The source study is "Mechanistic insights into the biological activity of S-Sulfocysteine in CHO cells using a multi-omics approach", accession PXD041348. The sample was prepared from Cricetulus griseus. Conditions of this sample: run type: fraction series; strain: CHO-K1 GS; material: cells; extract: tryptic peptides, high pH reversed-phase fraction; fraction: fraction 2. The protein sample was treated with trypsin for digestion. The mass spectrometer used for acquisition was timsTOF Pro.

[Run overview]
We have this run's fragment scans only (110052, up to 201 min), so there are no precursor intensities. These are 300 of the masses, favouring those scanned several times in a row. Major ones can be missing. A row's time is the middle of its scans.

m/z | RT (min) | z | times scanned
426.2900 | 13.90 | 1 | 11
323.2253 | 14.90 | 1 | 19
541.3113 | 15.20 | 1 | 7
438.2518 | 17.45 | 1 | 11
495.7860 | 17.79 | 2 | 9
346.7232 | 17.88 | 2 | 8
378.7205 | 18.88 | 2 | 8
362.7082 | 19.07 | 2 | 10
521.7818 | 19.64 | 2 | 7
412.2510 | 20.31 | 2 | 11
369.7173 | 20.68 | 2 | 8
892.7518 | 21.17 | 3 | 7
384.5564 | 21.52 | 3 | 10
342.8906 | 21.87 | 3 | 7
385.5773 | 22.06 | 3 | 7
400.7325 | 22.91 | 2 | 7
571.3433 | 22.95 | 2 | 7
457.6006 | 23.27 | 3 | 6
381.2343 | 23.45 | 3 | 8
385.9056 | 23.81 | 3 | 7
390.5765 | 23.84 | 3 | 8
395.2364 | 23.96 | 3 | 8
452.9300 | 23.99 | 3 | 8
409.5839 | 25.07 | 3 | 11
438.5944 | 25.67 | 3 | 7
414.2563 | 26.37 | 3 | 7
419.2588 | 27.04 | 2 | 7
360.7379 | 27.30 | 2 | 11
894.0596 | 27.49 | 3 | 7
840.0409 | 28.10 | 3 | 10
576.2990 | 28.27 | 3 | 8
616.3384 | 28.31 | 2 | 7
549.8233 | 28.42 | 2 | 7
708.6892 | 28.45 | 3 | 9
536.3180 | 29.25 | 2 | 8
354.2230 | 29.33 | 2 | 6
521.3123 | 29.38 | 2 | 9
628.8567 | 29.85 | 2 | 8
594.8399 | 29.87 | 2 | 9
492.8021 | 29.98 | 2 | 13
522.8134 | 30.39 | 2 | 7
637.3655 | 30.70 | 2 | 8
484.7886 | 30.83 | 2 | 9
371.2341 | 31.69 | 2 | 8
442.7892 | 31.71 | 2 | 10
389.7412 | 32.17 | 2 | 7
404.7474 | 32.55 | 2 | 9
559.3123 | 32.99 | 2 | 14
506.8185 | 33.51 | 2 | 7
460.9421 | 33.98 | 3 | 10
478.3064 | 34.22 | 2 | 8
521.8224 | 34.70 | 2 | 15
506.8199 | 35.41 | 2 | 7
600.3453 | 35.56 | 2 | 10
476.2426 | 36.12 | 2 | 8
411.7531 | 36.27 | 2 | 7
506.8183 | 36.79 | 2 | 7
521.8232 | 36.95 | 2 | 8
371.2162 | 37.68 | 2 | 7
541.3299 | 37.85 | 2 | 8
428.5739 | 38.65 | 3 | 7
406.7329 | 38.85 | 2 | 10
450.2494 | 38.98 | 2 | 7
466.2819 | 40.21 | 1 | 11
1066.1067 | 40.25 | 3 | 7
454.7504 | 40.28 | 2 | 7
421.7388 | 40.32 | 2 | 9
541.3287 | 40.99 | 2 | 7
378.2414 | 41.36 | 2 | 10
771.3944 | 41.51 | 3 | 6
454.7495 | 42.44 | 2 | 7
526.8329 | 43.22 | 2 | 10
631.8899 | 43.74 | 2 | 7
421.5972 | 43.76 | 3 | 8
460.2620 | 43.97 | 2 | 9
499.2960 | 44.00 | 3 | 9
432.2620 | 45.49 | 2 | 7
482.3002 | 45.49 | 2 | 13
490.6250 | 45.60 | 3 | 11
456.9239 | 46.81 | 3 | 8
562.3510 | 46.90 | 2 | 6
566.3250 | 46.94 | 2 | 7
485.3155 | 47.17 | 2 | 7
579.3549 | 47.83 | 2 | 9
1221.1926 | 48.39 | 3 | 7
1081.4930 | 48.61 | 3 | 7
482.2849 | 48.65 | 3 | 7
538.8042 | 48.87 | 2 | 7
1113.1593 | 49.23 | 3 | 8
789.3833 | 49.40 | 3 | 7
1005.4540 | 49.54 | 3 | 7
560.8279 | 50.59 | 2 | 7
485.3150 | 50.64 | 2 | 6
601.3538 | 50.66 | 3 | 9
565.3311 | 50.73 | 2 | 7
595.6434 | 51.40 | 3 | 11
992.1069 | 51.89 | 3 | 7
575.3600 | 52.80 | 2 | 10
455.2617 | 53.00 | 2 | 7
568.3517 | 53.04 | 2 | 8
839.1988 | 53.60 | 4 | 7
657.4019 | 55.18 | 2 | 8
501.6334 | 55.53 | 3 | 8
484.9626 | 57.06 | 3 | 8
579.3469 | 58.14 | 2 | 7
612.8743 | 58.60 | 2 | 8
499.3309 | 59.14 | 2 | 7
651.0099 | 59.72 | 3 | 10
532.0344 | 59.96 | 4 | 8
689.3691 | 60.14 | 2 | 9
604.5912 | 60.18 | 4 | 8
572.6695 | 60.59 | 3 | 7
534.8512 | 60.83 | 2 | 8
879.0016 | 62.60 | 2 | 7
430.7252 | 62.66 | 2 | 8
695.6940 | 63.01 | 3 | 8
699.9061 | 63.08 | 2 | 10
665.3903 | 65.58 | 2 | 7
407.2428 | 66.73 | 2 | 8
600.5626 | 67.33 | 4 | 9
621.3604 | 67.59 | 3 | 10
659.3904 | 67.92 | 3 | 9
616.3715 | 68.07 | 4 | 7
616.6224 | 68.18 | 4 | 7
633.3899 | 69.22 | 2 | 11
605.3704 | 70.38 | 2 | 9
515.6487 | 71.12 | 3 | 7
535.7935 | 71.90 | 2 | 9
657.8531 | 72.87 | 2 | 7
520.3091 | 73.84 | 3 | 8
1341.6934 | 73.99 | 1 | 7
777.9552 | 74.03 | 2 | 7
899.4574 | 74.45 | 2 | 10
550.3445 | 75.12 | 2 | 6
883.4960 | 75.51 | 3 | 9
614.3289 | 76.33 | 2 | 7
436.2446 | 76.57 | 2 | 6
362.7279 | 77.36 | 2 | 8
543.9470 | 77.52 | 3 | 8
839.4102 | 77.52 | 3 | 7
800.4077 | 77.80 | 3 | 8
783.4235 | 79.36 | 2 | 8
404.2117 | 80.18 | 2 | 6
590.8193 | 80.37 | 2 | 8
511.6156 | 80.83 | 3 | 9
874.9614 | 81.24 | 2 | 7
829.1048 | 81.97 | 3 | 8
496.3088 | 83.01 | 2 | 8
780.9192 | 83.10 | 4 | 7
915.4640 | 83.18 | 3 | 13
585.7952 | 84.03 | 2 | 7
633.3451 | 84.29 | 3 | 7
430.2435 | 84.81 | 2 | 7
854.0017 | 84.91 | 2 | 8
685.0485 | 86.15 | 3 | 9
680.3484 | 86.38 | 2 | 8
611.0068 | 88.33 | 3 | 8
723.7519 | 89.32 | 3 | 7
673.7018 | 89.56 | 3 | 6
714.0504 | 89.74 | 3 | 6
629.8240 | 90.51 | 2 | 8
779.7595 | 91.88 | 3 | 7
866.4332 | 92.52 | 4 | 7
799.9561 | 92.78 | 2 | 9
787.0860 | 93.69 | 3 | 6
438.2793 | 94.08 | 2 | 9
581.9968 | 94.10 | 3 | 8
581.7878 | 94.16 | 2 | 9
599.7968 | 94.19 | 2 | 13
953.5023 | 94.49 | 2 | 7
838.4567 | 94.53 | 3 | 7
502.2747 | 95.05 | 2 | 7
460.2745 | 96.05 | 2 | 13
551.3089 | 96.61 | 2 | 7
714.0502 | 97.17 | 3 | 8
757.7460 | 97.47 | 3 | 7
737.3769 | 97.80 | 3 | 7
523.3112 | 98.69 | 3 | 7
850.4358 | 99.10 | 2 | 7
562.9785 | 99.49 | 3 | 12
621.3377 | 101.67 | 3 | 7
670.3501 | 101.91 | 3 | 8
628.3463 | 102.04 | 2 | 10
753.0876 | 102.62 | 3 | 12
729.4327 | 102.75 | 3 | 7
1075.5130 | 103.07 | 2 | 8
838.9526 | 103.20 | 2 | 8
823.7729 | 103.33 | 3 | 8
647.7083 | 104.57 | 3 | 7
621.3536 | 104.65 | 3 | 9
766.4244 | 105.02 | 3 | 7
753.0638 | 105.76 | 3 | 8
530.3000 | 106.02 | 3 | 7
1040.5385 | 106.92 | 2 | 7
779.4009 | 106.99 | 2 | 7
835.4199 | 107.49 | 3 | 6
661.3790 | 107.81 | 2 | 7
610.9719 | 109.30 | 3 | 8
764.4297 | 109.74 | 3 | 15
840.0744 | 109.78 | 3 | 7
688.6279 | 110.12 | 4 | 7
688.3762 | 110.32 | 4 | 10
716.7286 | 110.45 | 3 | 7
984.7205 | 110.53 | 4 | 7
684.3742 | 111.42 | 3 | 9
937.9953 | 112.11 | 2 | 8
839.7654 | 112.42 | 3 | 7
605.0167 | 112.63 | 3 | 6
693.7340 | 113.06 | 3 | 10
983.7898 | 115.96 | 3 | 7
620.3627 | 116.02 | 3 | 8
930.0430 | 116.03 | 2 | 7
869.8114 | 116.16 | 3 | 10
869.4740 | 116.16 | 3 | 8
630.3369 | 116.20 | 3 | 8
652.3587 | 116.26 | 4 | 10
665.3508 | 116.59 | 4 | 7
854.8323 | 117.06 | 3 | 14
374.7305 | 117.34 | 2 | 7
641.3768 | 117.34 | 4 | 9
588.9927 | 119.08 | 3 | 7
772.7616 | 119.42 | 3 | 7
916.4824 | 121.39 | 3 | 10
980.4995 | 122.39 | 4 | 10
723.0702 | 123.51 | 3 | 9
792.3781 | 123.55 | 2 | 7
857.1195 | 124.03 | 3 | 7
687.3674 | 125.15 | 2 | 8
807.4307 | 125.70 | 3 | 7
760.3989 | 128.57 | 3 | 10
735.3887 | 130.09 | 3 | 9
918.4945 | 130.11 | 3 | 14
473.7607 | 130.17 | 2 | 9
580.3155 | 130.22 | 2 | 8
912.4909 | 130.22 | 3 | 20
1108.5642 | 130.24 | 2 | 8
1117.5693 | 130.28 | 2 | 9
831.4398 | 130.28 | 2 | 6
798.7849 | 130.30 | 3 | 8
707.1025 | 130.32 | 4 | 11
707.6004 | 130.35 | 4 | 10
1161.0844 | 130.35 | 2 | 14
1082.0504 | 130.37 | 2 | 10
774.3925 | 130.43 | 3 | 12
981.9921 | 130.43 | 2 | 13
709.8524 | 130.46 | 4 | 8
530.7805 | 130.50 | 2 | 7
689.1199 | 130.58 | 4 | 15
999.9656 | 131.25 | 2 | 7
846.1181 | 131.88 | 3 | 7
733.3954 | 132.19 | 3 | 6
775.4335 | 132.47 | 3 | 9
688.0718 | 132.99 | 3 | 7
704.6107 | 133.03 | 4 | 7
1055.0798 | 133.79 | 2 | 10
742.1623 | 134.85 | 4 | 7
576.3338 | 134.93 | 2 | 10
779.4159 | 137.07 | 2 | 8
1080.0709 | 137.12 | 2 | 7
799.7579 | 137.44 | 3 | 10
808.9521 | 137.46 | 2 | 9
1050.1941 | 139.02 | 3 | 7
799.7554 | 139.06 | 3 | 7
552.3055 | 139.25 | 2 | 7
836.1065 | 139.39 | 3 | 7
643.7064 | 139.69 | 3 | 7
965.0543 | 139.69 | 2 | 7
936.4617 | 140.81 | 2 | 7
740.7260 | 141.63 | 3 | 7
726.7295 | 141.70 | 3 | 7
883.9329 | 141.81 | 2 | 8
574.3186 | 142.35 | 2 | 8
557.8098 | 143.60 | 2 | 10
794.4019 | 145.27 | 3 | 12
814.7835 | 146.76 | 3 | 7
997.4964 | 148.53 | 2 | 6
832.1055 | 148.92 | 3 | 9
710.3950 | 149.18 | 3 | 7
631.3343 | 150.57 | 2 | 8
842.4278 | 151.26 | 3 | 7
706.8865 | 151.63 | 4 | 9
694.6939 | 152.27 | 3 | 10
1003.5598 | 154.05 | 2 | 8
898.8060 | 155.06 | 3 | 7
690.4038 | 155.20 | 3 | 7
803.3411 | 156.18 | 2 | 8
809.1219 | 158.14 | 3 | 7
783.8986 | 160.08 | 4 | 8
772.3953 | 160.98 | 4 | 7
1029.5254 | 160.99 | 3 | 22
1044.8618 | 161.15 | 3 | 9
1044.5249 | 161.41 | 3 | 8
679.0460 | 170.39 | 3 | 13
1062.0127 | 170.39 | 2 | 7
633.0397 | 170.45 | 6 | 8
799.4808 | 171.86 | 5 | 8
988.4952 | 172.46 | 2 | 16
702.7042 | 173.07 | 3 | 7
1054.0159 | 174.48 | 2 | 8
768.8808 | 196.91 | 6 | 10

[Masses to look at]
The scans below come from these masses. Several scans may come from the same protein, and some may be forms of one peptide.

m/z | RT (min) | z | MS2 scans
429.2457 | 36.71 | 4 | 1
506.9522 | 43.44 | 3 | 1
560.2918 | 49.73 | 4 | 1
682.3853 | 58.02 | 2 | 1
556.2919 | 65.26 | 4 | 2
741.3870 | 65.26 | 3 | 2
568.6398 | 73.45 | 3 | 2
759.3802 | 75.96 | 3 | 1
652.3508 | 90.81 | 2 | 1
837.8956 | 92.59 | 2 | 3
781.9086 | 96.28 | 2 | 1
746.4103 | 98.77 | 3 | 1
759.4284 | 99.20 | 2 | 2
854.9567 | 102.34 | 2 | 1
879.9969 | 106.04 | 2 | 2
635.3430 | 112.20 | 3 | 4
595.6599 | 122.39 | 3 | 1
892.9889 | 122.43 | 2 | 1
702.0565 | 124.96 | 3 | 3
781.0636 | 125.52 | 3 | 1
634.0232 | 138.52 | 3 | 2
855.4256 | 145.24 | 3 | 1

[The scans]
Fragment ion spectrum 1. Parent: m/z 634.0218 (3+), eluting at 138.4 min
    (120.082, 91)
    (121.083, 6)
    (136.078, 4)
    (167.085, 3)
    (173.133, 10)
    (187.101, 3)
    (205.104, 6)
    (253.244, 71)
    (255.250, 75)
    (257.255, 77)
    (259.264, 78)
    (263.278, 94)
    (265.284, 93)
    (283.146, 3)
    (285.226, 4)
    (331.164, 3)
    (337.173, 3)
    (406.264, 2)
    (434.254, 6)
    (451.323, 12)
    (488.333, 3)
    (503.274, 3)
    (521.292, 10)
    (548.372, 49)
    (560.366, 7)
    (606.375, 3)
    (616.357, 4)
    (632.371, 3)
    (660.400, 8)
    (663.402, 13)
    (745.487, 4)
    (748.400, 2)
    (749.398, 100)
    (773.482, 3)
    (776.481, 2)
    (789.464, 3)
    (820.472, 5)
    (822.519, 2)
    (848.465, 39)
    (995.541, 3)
Explained peaks: b4+ = 749.40; imm. F = 120.08; y2+ = 548.37; b5+ = 848.47; y3+ = 663.40; y1+ = 451.32; b2+ = 521.29; b1+ = 434.25; a5+ = 820.47; b3-H2O+ = 616.36; a3+ = 606.38; b2-H2O+ = 503.27; b6+ = 995.54; y4+ = 776.48; a1+ = 406.26
Assignment: [TMTpro]-ESLDVFELDPK[TMTpro] [secure, 99%]

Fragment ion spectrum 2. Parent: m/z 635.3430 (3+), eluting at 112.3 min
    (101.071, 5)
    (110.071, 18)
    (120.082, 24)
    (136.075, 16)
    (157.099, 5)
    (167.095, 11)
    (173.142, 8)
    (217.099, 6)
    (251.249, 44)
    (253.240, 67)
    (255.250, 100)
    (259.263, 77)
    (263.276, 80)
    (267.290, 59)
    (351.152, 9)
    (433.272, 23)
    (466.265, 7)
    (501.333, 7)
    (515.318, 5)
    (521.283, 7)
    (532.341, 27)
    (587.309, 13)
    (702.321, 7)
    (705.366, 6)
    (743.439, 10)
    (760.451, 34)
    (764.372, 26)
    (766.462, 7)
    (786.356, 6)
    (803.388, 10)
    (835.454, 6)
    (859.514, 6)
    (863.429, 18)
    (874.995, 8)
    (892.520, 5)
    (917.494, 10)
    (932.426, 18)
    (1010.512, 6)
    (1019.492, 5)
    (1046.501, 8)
Explained peaks: b4+ = 760.45; b2+ = 532.34; imm. F = 120.08; b1+ = 433.27; y7+ = 932.43; imm. H = 110.07; y4+ = 587.31; b4-NH3+ = 743.44; y6+ = 803.39; y5+ = 702.32; b5+ = 859.51; y6-NH3+ = 786.36; imm. Q = 101.07; b2-NH3+ = 515.32
Assignment: [TMTpro]-QVIDVLETDQHFR [secure, 99%]

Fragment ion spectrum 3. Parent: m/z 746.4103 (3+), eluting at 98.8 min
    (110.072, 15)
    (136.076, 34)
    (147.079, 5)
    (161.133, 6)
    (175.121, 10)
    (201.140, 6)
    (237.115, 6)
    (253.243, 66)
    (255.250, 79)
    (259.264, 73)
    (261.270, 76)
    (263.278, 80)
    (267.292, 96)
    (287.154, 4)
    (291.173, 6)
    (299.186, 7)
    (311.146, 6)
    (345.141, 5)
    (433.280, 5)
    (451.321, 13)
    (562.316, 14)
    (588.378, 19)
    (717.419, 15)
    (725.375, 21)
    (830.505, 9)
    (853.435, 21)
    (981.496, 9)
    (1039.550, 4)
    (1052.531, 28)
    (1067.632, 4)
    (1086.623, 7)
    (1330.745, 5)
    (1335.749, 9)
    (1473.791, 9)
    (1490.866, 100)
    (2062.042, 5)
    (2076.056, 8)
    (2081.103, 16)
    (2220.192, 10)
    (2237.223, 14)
Explained peaks: imm. Y = 136.08; b6+ = 1052.53; b3+ = 725.38; b4+ = 853.44; y2+ = 588.38; imm. H = 110.07; y3+ = 717.42; b2+ = 562.32; prec+ = 2237.22; y1+ = 451.32; y4+ = 830.51; b5+ = 981.50; y6+ = 1086.62
Assignment: [TMTpro]-QEYQQAVQQLEHK[TMTpro] [secure, 99%]

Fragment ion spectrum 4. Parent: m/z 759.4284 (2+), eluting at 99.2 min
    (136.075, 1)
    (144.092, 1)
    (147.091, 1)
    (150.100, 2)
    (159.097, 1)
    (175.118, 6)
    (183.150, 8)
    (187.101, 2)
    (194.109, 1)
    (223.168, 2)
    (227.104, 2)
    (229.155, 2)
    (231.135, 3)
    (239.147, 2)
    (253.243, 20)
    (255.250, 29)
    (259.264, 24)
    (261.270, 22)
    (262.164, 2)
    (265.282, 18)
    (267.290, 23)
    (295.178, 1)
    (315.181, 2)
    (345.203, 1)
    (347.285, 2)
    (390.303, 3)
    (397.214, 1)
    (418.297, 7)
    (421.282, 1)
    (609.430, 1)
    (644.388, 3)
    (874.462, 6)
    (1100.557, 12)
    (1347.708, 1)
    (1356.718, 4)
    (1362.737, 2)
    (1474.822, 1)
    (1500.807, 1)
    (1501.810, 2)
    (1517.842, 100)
Explained peaks: prec+ = 1517.84; y10+ = 1100.56; b1+ = 418.30; y1+ = 175.12; y8+ = 874.46; b3+ = 644.39; a1+ = 390.30
Assignment: [TMTpro]-LPEPIVSTDSR [probable, 90%]

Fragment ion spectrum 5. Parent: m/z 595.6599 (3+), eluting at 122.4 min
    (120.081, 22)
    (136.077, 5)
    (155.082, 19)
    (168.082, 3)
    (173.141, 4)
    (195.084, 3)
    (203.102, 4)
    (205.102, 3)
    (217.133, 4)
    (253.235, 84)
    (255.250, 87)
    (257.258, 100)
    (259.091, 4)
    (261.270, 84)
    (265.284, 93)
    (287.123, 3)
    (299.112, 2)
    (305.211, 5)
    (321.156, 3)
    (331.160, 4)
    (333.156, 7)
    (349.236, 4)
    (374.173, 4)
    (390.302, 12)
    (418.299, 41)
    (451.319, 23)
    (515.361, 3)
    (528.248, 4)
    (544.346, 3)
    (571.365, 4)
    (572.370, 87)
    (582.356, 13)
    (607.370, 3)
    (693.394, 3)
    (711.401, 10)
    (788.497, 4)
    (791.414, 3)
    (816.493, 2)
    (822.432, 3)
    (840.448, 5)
Explained peaks: b3+ = 572.37; b1+ = 418.30; y1+ = 451.32; imm. F = 120.08; y2+ = 582.36; a1+ = 390.30; y3+ = 711.40; y4+ = 840.45; internal PGPFE = 528.25; a5+ = 788.50; internal PFE = 374.17; b2+ = 515.36; y3-H2O+ = 693.39; y4-H2O+ = 822.43; b5+ = 816.49
Assignment: [TMTpro]-IPGPFEEEMK[TMTpro] [secure, 99%]

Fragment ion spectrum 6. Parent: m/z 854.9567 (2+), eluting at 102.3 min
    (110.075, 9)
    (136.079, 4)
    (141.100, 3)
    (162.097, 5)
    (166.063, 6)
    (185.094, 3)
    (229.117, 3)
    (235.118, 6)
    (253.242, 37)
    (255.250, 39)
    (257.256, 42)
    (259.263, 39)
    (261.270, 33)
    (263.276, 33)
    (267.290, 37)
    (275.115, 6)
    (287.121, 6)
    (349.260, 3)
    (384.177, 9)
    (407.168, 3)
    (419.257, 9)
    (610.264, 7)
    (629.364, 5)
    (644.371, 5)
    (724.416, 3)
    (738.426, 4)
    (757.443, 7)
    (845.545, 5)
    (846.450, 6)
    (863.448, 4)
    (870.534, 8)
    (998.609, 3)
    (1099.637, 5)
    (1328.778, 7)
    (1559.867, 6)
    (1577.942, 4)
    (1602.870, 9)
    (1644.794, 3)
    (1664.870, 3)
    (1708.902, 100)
Explained peaks: prec+ = 1708.90; y3+ = 384.18; b1+ = 419.26; b5+ = 870.53; y5+ = 610.26; b4+ = 757.44; b12+ = 1559.87; prec-NH3++ = 846.45; y2+ = 287.12; b3+ = 644.37; b8+ = 1099.64; b7+ = 998.61
Assignment: [TMTpro]-NPQILGATPEPHM [probable, 90%]

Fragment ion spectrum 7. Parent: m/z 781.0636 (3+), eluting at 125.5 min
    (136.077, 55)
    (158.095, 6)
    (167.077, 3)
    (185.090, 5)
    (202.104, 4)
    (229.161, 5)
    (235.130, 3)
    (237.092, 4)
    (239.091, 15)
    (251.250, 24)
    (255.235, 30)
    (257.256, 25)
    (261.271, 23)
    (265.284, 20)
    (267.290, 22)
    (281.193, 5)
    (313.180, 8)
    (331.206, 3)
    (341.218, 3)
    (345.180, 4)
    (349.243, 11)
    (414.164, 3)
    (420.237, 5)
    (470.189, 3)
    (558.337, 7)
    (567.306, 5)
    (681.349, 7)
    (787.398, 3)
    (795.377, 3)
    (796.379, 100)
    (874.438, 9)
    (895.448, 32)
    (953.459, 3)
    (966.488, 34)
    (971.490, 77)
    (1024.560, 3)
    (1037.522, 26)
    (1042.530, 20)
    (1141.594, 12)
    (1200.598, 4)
Explained peaks: b5+ = 796.38; y9+ = 971.49; imm. Y = 136.08; b7+ = 966.49; b6+ = 895.45; b8+ = 1037.52; y10+ = 1042.53; y11+ = 1141.59; y8+ = 874.44; y5+ = 558.34; b4+ = 681.35; y1-NH3+ = 158.10; internal PS = 185.09; b1+ = 420.24; b2+ = 567.31; b9+ = 1200.60; internal PSND = 414.16; y7+ = 787.40; y3+ = 331.21
Assignment: [TMTpro]-DFGGDVAAYVAPSNDLNGVR [secure, 99%]

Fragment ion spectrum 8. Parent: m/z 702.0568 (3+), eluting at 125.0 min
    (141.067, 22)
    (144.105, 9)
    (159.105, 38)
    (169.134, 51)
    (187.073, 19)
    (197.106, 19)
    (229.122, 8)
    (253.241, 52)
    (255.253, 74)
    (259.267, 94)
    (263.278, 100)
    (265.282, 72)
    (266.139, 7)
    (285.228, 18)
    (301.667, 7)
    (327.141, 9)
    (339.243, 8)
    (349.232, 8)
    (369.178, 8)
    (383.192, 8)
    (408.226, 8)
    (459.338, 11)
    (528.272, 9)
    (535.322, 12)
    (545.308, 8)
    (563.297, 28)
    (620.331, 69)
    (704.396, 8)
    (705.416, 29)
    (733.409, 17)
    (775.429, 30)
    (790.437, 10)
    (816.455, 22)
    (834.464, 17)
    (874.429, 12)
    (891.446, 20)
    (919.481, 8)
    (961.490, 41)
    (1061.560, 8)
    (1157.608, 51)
Explained peaks: b4+ = 620.33; y11+ = 1157.61; y9+ = 961.49; y7+ = 775.43; a5+ = 705.42; b6-H2O+ = 816.46; b5+ = 733.41; b6+ = 834.46; a3+ = 535.32; b3-H2O+ = 545.31; internal PVAD = 383.19; y6+ = 704.40
Assignment: [TMTpro]-NGSGITLPVADASVETLR [probable, 90%]

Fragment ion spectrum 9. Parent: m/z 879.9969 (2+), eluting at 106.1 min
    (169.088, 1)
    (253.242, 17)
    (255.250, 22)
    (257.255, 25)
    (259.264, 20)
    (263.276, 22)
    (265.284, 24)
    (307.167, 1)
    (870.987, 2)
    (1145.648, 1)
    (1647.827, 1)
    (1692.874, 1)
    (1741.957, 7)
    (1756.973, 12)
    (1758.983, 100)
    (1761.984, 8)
Explained peaks: prec+ = 1758.98; prec-H2O++ = 870.99
Assignment: [TMTpro]-VSEDLNQAFK[TMTpro] [uncertain, 60%]

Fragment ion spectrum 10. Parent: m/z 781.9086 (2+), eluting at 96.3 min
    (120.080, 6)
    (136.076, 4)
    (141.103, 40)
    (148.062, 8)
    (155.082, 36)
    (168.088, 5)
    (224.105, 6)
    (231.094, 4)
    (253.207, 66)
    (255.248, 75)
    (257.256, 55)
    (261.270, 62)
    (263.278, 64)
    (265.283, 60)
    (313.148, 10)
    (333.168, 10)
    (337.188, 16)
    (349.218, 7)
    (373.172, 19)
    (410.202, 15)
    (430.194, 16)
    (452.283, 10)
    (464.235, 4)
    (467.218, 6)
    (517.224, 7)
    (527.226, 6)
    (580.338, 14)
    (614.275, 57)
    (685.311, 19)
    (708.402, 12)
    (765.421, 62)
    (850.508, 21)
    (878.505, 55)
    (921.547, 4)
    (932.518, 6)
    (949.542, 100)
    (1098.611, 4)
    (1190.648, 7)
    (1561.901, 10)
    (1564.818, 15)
Explained peaks: b6+ = 949.54; b4+ = 765.42; y7+ = 614.28; b5+ = 878.51; a5+ = 850.51; y8+ = 685.31; y4+ = 373.17; y5+ = 430.19; internal PSGPA = 410.20; b2+ = 580.34; b3+ = 708.40; b1+ = 452.28; internal APSG = 313.15; y1+ = 148.06; b9+ = 1190.65; y6+ = 517.22; b6-NH3+ = 932.52; imm. F = 120.08; a6+ = 921.55
Assignment: [TMTpro]-FQQGIAPSGPAGE [secure, 99%]

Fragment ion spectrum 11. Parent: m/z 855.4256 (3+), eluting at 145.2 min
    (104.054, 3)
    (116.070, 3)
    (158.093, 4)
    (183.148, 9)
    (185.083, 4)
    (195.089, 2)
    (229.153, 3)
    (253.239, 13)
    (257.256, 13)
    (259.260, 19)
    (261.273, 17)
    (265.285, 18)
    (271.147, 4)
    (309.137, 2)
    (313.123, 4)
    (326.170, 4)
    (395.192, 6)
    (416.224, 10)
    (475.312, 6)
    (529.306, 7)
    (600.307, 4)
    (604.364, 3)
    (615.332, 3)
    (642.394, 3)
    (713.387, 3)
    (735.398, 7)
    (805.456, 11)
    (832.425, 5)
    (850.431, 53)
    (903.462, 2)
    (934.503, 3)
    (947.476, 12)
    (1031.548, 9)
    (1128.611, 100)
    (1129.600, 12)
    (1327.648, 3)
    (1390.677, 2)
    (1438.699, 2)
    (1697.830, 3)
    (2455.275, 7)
Explained peaks: y10+ = 1128.61; b5+ = 850.43; b6+ = 947.48; y7+ = 805.46; y4+ = 416.22; y9+ = 1031.55; y5+ = 529.31; b4+ = 735.40; b2+ = 475.31; b5-H2O+ = 832.43; y1-NH3+ = 158.09; internal DPI = 326.17; y15-NH3+ = 1697.83; y6+ = 642.39; b3+ = 604.36; y8+ = 934.50; internal PPEYIL = 713.39; imm. M = 104.05; y11++ = 615.33
Assignment: [TMTpro]-GLEMDPIDC[Carbamidomethyl]TPPEYILPGSR [secure, 99%]

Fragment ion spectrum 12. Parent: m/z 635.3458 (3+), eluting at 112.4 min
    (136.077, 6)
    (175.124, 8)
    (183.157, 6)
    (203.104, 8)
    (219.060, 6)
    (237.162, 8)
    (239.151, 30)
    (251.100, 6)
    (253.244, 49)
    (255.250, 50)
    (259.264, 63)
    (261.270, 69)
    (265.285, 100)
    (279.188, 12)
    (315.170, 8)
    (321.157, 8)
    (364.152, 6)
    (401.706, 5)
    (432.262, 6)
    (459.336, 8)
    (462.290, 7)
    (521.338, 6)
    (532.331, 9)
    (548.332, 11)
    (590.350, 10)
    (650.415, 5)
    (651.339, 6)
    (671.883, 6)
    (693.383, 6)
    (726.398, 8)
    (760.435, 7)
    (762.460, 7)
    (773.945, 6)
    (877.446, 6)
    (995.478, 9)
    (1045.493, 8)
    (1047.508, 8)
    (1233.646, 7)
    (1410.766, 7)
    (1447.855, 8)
Explained peaks: b2+ = 532.33; y8+ = 1045.49
Assignment: [TMTpro]-QVIDVLETDQHFR [uncertain, 60%]; [TMTpro]-GDSEAPGEVARVRTR [outside chance, 5%]

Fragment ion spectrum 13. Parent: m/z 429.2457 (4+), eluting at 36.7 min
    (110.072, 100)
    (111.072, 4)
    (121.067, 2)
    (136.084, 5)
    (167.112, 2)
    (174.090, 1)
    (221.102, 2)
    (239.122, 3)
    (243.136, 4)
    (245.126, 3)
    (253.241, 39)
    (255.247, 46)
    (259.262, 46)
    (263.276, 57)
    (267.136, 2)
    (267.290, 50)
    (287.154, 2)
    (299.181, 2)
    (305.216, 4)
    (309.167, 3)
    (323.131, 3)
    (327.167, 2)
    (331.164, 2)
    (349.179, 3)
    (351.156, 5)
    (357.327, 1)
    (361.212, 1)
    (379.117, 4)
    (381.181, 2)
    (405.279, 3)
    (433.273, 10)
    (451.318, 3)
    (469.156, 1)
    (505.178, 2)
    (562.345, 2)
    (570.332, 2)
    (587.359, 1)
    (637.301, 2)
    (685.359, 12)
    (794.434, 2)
Explained peaks: no ion series assigned
Assignment: no confident match

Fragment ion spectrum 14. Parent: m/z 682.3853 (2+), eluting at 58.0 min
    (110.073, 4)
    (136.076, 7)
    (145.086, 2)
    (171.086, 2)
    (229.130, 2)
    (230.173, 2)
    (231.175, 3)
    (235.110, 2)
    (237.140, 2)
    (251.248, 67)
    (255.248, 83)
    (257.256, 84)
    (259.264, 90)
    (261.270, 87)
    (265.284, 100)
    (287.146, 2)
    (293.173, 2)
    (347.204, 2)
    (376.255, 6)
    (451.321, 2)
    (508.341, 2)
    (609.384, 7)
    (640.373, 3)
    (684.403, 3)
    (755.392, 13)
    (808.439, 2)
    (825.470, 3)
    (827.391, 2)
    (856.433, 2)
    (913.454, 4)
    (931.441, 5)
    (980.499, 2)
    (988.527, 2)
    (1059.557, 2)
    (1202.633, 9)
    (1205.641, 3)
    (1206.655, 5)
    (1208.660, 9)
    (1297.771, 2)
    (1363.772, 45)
Explained peaks: prec+ = 1363.77; b4+ = 755.39; imm. Y = 136.08; y3+ = 609.38; b1+ = 376.26; b6+ = 913.45; y5+ = 825.47; b3+ = 640.37; y6+ = 988.53; y1+ = 451.32; b5+ = 856.43; y2+ = 508.34; y5-NH3+ = 808.44
Assignment: [TMTpro]-AYTDTGK[TMTpro] [probable, 90%]

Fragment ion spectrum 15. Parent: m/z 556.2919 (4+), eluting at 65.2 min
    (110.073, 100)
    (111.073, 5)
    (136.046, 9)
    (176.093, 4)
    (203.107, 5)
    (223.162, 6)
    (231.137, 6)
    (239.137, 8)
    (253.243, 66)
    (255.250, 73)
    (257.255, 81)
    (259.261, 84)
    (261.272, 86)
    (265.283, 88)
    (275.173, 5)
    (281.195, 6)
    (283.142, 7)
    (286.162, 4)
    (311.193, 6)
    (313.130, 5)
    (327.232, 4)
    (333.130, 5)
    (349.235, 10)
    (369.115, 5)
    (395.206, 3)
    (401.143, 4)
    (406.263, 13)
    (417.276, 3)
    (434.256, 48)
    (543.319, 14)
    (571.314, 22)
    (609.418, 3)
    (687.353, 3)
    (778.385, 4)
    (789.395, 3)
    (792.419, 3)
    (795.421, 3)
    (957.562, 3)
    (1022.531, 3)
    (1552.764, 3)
Explained peaks: imm. H = 110.07; b1+ = 434.26; b2+ = 571.31; a2+ = 543.32; a1+ = 406.26; b2++ = 286.16; y10+ = 1552.76
Assignment: [TMTpro]-EHVMNEIDNNK[TMTpro]DR [probable, 90%]

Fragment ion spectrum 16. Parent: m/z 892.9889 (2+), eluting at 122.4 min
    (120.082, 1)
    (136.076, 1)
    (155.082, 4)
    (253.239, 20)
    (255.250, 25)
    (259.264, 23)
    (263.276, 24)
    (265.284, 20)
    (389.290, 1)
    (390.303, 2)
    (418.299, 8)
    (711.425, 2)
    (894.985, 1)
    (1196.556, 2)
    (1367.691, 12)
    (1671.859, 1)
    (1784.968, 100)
Explained peaks: prec+ = 1784.97; y9+ = 1367.69; b1+ = 418.30; a1+ = 390.30; imm. F = 120.08
Assignment: [TMTpro]-IPGPFEEEMK[TMTpro] [uncertain, 60%]

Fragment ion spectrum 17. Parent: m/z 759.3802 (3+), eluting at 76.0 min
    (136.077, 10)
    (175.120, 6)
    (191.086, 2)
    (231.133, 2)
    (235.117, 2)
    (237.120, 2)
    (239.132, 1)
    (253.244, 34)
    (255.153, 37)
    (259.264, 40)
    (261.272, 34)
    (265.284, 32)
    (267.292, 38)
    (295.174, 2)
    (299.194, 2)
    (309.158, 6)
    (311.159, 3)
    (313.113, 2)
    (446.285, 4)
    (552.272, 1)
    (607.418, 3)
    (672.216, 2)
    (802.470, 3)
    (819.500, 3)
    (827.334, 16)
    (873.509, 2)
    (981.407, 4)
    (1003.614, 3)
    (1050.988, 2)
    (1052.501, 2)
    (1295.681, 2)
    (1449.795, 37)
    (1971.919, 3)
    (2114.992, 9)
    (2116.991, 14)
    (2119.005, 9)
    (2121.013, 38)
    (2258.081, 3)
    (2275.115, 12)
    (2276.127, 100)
Explained peaks: prec+ = 2276.13; y10+ = 1449.80; b4+ = 827.33; imm. Y = 136.08; y1+ = 175.12; b6+ = 981.41; y4+ = 819.50; y2+ = 607.42; y6+ = 1003.61; y4-NH3+ = 802.47; y5-NH3+ = 873.51; b2+ = 552.27
Assignment: [TMTpro]-C[Carbamidomethyl]SC[Carbamidomethyl]DPGYELAPDK[TMTpro]R [secure, 99%]

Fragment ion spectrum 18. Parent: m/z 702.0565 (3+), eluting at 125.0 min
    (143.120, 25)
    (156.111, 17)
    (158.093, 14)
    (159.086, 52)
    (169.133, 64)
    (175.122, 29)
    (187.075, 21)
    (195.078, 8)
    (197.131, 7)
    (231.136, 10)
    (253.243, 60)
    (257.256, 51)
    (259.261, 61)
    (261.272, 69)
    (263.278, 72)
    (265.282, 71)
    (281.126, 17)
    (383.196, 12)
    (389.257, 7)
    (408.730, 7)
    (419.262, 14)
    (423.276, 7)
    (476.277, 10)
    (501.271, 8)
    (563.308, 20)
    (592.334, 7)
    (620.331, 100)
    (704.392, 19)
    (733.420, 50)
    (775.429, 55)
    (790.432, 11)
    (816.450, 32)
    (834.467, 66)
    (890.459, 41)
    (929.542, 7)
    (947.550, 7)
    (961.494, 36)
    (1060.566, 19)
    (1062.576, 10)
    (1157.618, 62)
Same precursor as scan 8 and at about the same time. Shared peaks include that scan's b4+, b5+, b6+, y6+, y7+, y9+ and y11+.
Explained peaks: b4+ = 620.33; b6+ = 834.47; y11+ = 1157.62; y7+ = 775.43; b5+ = 733.42; y8+ = 890.46; y9+ = 961.49; b6-H2O+ = 816.45; y1+ = 175.12; b3+ = 563.31; y10+ = 1060.57; y6+ = 704.39; y1-NH3+ = 158.09; b1+ = 419.26; internal PVAD = 383.20; b2+ = 476.28; y4-NH3+ = 501.27; b7+ = 947.55; b7-H2O+ = 929.54; y3+ = 389.26; a4+ = 592.33
Assignment: [TMTpro]-NGSGITLPVADASVETLR [secure, 99%]

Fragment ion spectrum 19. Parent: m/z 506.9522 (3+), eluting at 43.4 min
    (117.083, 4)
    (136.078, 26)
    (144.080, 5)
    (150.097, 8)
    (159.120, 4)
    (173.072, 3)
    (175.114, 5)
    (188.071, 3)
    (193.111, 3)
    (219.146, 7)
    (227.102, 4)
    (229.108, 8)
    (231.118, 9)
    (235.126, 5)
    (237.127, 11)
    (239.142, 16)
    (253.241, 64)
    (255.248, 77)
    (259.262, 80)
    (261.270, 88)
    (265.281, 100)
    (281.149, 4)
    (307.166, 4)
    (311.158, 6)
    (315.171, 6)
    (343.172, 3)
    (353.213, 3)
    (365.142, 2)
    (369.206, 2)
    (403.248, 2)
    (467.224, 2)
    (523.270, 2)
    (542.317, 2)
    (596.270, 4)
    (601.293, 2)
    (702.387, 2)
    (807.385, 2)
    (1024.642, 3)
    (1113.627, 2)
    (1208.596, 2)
Explained peaks: imm. Y = 136.08; y4+ = 596.27; y3+ = 467.22
Assignment: [TMTpro]-AK[TMTpro]DEYER [uncertain, 45%]

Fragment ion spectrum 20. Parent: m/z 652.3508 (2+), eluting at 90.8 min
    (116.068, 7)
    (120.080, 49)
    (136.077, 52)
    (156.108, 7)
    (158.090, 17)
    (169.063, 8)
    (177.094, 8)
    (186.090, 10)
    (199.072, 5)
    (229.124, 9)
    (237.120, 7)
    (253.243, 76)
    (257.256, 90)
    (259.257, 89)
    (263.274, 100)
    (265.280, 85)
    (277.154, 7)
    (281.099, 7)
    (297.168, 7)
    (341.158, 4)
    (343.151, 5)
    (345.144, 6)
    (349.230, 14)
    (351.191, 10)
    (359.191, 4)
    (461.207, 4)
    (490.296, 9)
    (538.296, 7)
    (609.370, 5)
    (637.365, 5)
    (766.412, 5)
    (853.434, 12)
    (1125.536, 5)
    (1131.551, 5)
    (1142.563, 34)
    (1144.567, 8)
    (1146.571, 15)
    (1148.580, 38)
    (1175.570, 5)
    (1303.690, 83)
Explained peaks: imm. Y = 136.08; imm. F = 120.08; y1-NH3+ = 158.09; b5+ = 853.43; b2+ = 490.30; y4+ = 538.30; b3+ = 637.37; a3+ = 609.37; b4+ = 766.41
Assignment: [TMTpro]-GQFESYLR [secure, 99%]

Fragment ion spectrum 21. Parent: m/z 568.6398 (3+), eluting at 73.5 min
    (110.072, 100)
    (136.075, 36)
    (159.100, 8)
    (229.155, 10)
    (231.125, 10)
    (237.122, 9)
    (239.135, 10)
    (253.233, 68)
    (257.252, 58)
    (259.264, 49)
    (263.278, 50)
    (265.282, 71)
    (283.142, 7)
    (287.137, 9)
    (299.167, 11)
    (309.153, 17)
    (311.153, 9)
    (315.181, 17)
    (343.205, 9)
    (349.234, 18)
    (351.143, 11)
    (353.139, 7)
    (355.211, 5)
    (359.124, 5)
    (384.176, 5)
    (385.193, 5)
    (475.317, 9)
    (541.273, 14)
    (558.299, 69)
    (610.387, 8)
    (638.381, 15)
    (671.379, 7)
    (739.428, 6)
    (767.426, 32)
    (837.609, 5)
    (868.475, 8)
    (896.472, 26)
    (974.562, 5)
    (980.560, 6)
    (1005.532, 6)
Explained peaks: imm. H = 110.07; y5+ = 558.30; imm. Y = 136.08; b4+ = 767.43; b5+ = 896.47; b3+ = 638.38; y5-NH3+ = 541.27; y4++ = 231.13; b2+ = 475.32; a5+ = 868.48; a3+ = 610.39; y6+ = 671.38; a4+ = 739.43
Assignment: [TMTpro]-LGYEEHIPGQTR [secure, 99%]

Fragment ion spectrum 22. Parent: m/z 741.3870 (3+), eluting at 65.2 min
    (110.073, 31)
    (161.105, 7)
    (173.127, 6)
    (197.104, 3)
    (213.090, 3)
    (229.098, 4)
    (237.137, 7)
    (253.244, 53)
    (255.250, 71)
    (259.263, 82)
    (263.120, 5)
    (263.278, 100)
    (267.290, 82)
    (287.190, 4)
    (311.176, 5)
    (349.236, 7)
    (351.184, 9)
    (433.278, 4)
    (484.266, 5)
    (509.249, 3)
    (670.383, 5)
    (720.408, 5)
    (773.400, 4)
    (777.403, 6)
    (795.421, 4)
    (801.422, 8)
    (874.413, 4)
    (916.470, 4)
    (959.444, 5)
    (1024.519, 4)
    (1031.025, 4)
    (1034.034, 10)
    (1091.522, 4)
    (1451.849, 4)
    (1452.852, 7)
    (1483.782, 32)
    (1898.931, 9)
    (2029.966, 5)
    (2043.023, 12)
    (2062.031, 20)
Explained peaks: imm. H = 110.07; b4+ = 801.42; b3+ = 670.38; b12++ = 1024.52
Assignment: [TMTpro]-EHVMNEIDNNK[TMTpro]DR [probable, 90%]

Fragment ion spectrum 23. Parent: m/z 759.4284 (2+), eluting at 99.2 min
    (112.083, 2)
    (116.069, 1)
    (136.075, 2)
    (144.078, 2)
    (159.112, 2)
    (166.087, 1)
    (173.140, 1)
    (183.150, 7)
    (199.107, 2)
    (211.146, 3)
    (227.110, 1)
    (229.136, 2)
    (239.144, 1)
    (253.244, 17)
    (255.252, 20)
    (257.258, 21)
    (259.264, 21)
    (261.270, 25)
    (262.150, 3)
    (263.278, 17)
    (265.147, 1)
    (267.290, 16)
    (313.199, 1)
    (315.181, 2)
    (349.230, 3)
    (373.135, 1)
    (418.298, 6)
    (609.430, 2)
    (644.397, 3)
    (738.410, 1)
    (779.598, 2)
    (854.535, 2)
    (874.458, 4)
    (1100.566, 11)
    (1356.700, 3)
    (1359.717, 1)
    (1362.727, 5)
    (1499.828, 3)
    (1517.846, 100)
Same precursor as scan 4 and at about the same time. Recurring here: scan 4's b1+, b3+, y8+ and y10+.
Explained peaks: prec+ = 1517.85; y10+ = 1100.57; b1+ = 418.30; y8+ = 874.46; b3+ = 644.40; y2+ = 262.15; b5+ = 854.54
Assignment: [TMTpro]-LPEPIVSTDSR [probable, 90%]

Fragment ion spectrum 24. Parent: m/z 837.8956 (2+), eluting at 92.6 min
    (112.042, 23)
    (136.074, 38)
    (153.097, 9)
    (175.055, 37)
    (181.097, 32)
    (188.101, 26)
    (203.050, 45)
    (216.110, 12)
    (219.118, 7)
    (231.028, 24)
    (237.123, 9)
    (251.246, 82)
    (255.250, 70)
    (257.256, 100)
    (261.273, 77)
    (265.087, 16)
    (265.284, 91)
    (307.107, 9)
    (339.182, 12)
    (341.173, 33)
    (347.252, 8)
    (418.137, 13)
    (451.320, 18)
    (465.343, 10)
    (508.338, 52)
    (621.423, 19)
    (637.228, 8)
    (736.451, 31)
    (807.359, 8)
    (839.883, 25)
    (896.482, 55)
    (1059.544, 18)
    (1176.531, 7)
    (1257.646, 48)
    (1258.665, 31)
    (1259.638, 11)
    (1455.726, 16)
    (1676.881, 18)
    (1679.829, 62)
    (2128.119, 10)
Explained peaks: y5+ = 896.48; y2+ = 508.34; y8+ = 1257.65; b1+ = 203.05; imm. Y = 136.07; a1+ = 175.06; y4+ = 736.45; y3+ = 621.42; y1+ = 451.32; y6+ = 1059.54; y10-NH3+ = 1455.73; b3+ = 418.14; internal PTYC[Carbamidomethyl]D = 637.23
Assignment: [Acetyl]-C[Carbamidomethyl]NTPTYC[Carbamidomethyl]DLGK[TMTpro] [secure, 99%]

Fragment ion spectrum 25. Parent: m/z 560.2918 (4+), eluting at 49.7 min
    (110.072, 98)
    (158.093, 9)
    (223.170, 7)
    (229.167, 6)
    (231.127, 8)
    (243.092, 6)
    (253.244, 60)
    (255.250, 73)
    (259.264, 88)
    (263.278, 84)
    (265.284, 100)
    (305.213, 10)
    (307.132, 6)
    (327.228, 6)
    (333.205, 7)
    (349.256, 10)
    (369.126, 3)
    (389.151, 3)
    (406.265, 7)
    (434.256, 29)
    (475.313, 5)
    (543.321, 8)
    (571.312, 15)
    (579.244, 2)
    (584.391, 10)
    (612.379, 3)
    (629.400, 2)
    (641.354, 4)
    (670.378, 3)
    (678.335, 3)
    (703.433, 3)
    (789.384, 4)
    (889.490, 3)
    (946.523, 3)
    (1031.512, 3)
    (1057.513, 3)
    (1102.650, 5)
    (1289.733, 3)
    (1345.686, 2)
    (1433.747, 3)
Explained peaks: imm. H = 110.07; b1+ = 434.26; b2+ = 571.31; intact tag = 305.21; y1-NH3+ = 158.09; a2+ = 543.32; a1+ = 406.27; b3+ = 670.38
Assignment: [TMTpro]-EHVM[Oxidation]NEIDNNK[TMTpro]DR [probable, 90%]

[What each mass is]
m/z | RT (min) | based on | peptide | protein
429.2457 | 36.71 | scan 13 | unknown | -
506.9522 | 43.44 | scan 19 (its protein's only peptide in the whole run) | [TMTpro]-AK[TMTpro]DEYER (only a guess) | 5'-(N(7)-methylguanosine 5'-triphospho)-[mRNA] hydrolase (A0A8C2MZY5), if the peptide is right (rests on one peptide)
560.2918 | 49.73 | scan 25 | [TMTpro]-EHVM[Oxidation]NEIDNNK[TMTpro]DR | Nucleobindin-2-like protein (A0A061IH04)
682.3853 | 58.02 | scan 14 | [TMTpro]-AYTDTGK[TMTpro] | Vdac3
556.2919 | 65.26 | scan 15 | [TMTpro]-EHVMNEIDNNK[TMTpro]DR | Nucleobindin-2-like protein (A0A061IH04)
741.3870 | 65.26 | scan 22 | [TMTpro]-EHVMNEIDNNK[TMTpro]DR | Nucleobindin-2-like protein (A0A061IH04)
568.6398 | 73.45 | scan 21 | [TMTpro]-LGYEEHIPGQTR | Cluh
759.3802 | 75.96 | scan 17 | [TMTpro]-C[Carbamidomethyl]SC[Carbamidomethyl]DPGYELAPDK[TMTpro]R | Metalloendopeptidase (G3GUX9)
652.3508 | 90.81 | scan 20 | [TMTpro]-GQFESYLR | Asah1
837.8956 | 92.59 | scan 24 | [Acetyl]-C[Carbamidomethyl]NTPTYC[Carbamidomethyl]DLGK[TMTpro] | Vdac3
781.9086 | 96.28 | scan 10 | [TMTpro]-FQQGIAPSGPAGE | Nucleobindin-2-like protein (A0A061IH04)
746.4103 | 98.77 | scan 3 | [TMTpro]-QEYQQAVQQLEHK[TMTpro] | Nucleobindin-2-like protein (A0A061IH04)
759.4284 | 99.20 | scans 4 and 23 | [TMTpro]-LPEPIVSTDSR | Metalloendopeptidase (G3GUX9)
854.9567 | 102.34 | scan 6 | [TMTpro]-NPQILGATPEPHM | Qsox1
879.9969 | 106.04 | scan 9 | [TMTpro]-VSEDLNQAFK[TMTpro] (uncertain) | Cul5, if the peptide is right
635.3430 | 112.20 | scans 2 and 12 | [TMTpro]-QVIDVLETDQHFR | Nucleobindin-2-like protein (A0A061IH04)
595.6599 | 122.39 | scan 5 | [TMTpro]-IPGPFEEEMK[TMTpro] | Asah1
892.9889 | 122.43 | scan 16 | [TMTpro]-IPGPFEEEMK[TMTpro] (uncertain) | Asah1, if the peptide is right
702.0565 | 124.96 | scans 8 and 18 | [TMTpro]-NGSGITLPVADASVETLR | Qsox1
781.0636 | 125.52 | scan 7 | [TMTpro]-DFGGDVAAYVAPSNDLNGVR | Cluh
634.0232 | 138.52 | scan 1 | [TMTpro]-ESLDVFELDPK[TMTpro] | Asah1
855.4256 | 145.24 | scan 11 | [TMTpro]-GLEMDPIDC[Carbamidomethyl]TPPEYILPGSR | Cluh

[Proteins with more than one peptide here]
- Scans 1, 5 and 20: 3 peptides of Acid ceramidase (Asah1, A0A9J7EZ11). These scans cover residues 163-172, 355-365 and 434-441 of its 450 residues. Scan 16 may belong here too.
- Scans 2, 3, 10, 15, 22 and 25: 4 peptides of Nucleobindin-2-like protein (H671_3g8966, A0A061IH04). These scans cover residues 73-85, 312-324, 400-412 and 414-426 of its 444 residues. Scan 12 may belong here too.
- Scans 4, 17 and 23: 2 peptides of Metalloendopeptidase (I79_001504, G3GUX9). These scans cover residues 434-444 and 605-618 of its 1019 residues.
- Scans 6, 8 and 18: 2 peptides of Sulfhydryl oxidase (Qsox1, A0A8C2LKS9). These scans cover residues 132-149 and 559-571 of its 571 residues.
- Scans 7, 11 and 21: 3 peptides of Clustered mitochondria protein homolog (Cluh, A0A9J7GCB7). These scans cover residues 214-233, 382-393 and 476-495 of its 1348 residues.
- Scans 14 and 24: 2 peptides of Non-selective voltage-gated ion channel VDAC3 (Vdac3, A0A3L7IDB5). These scans cover residues 2-12 and 47-53 of its 283 residues.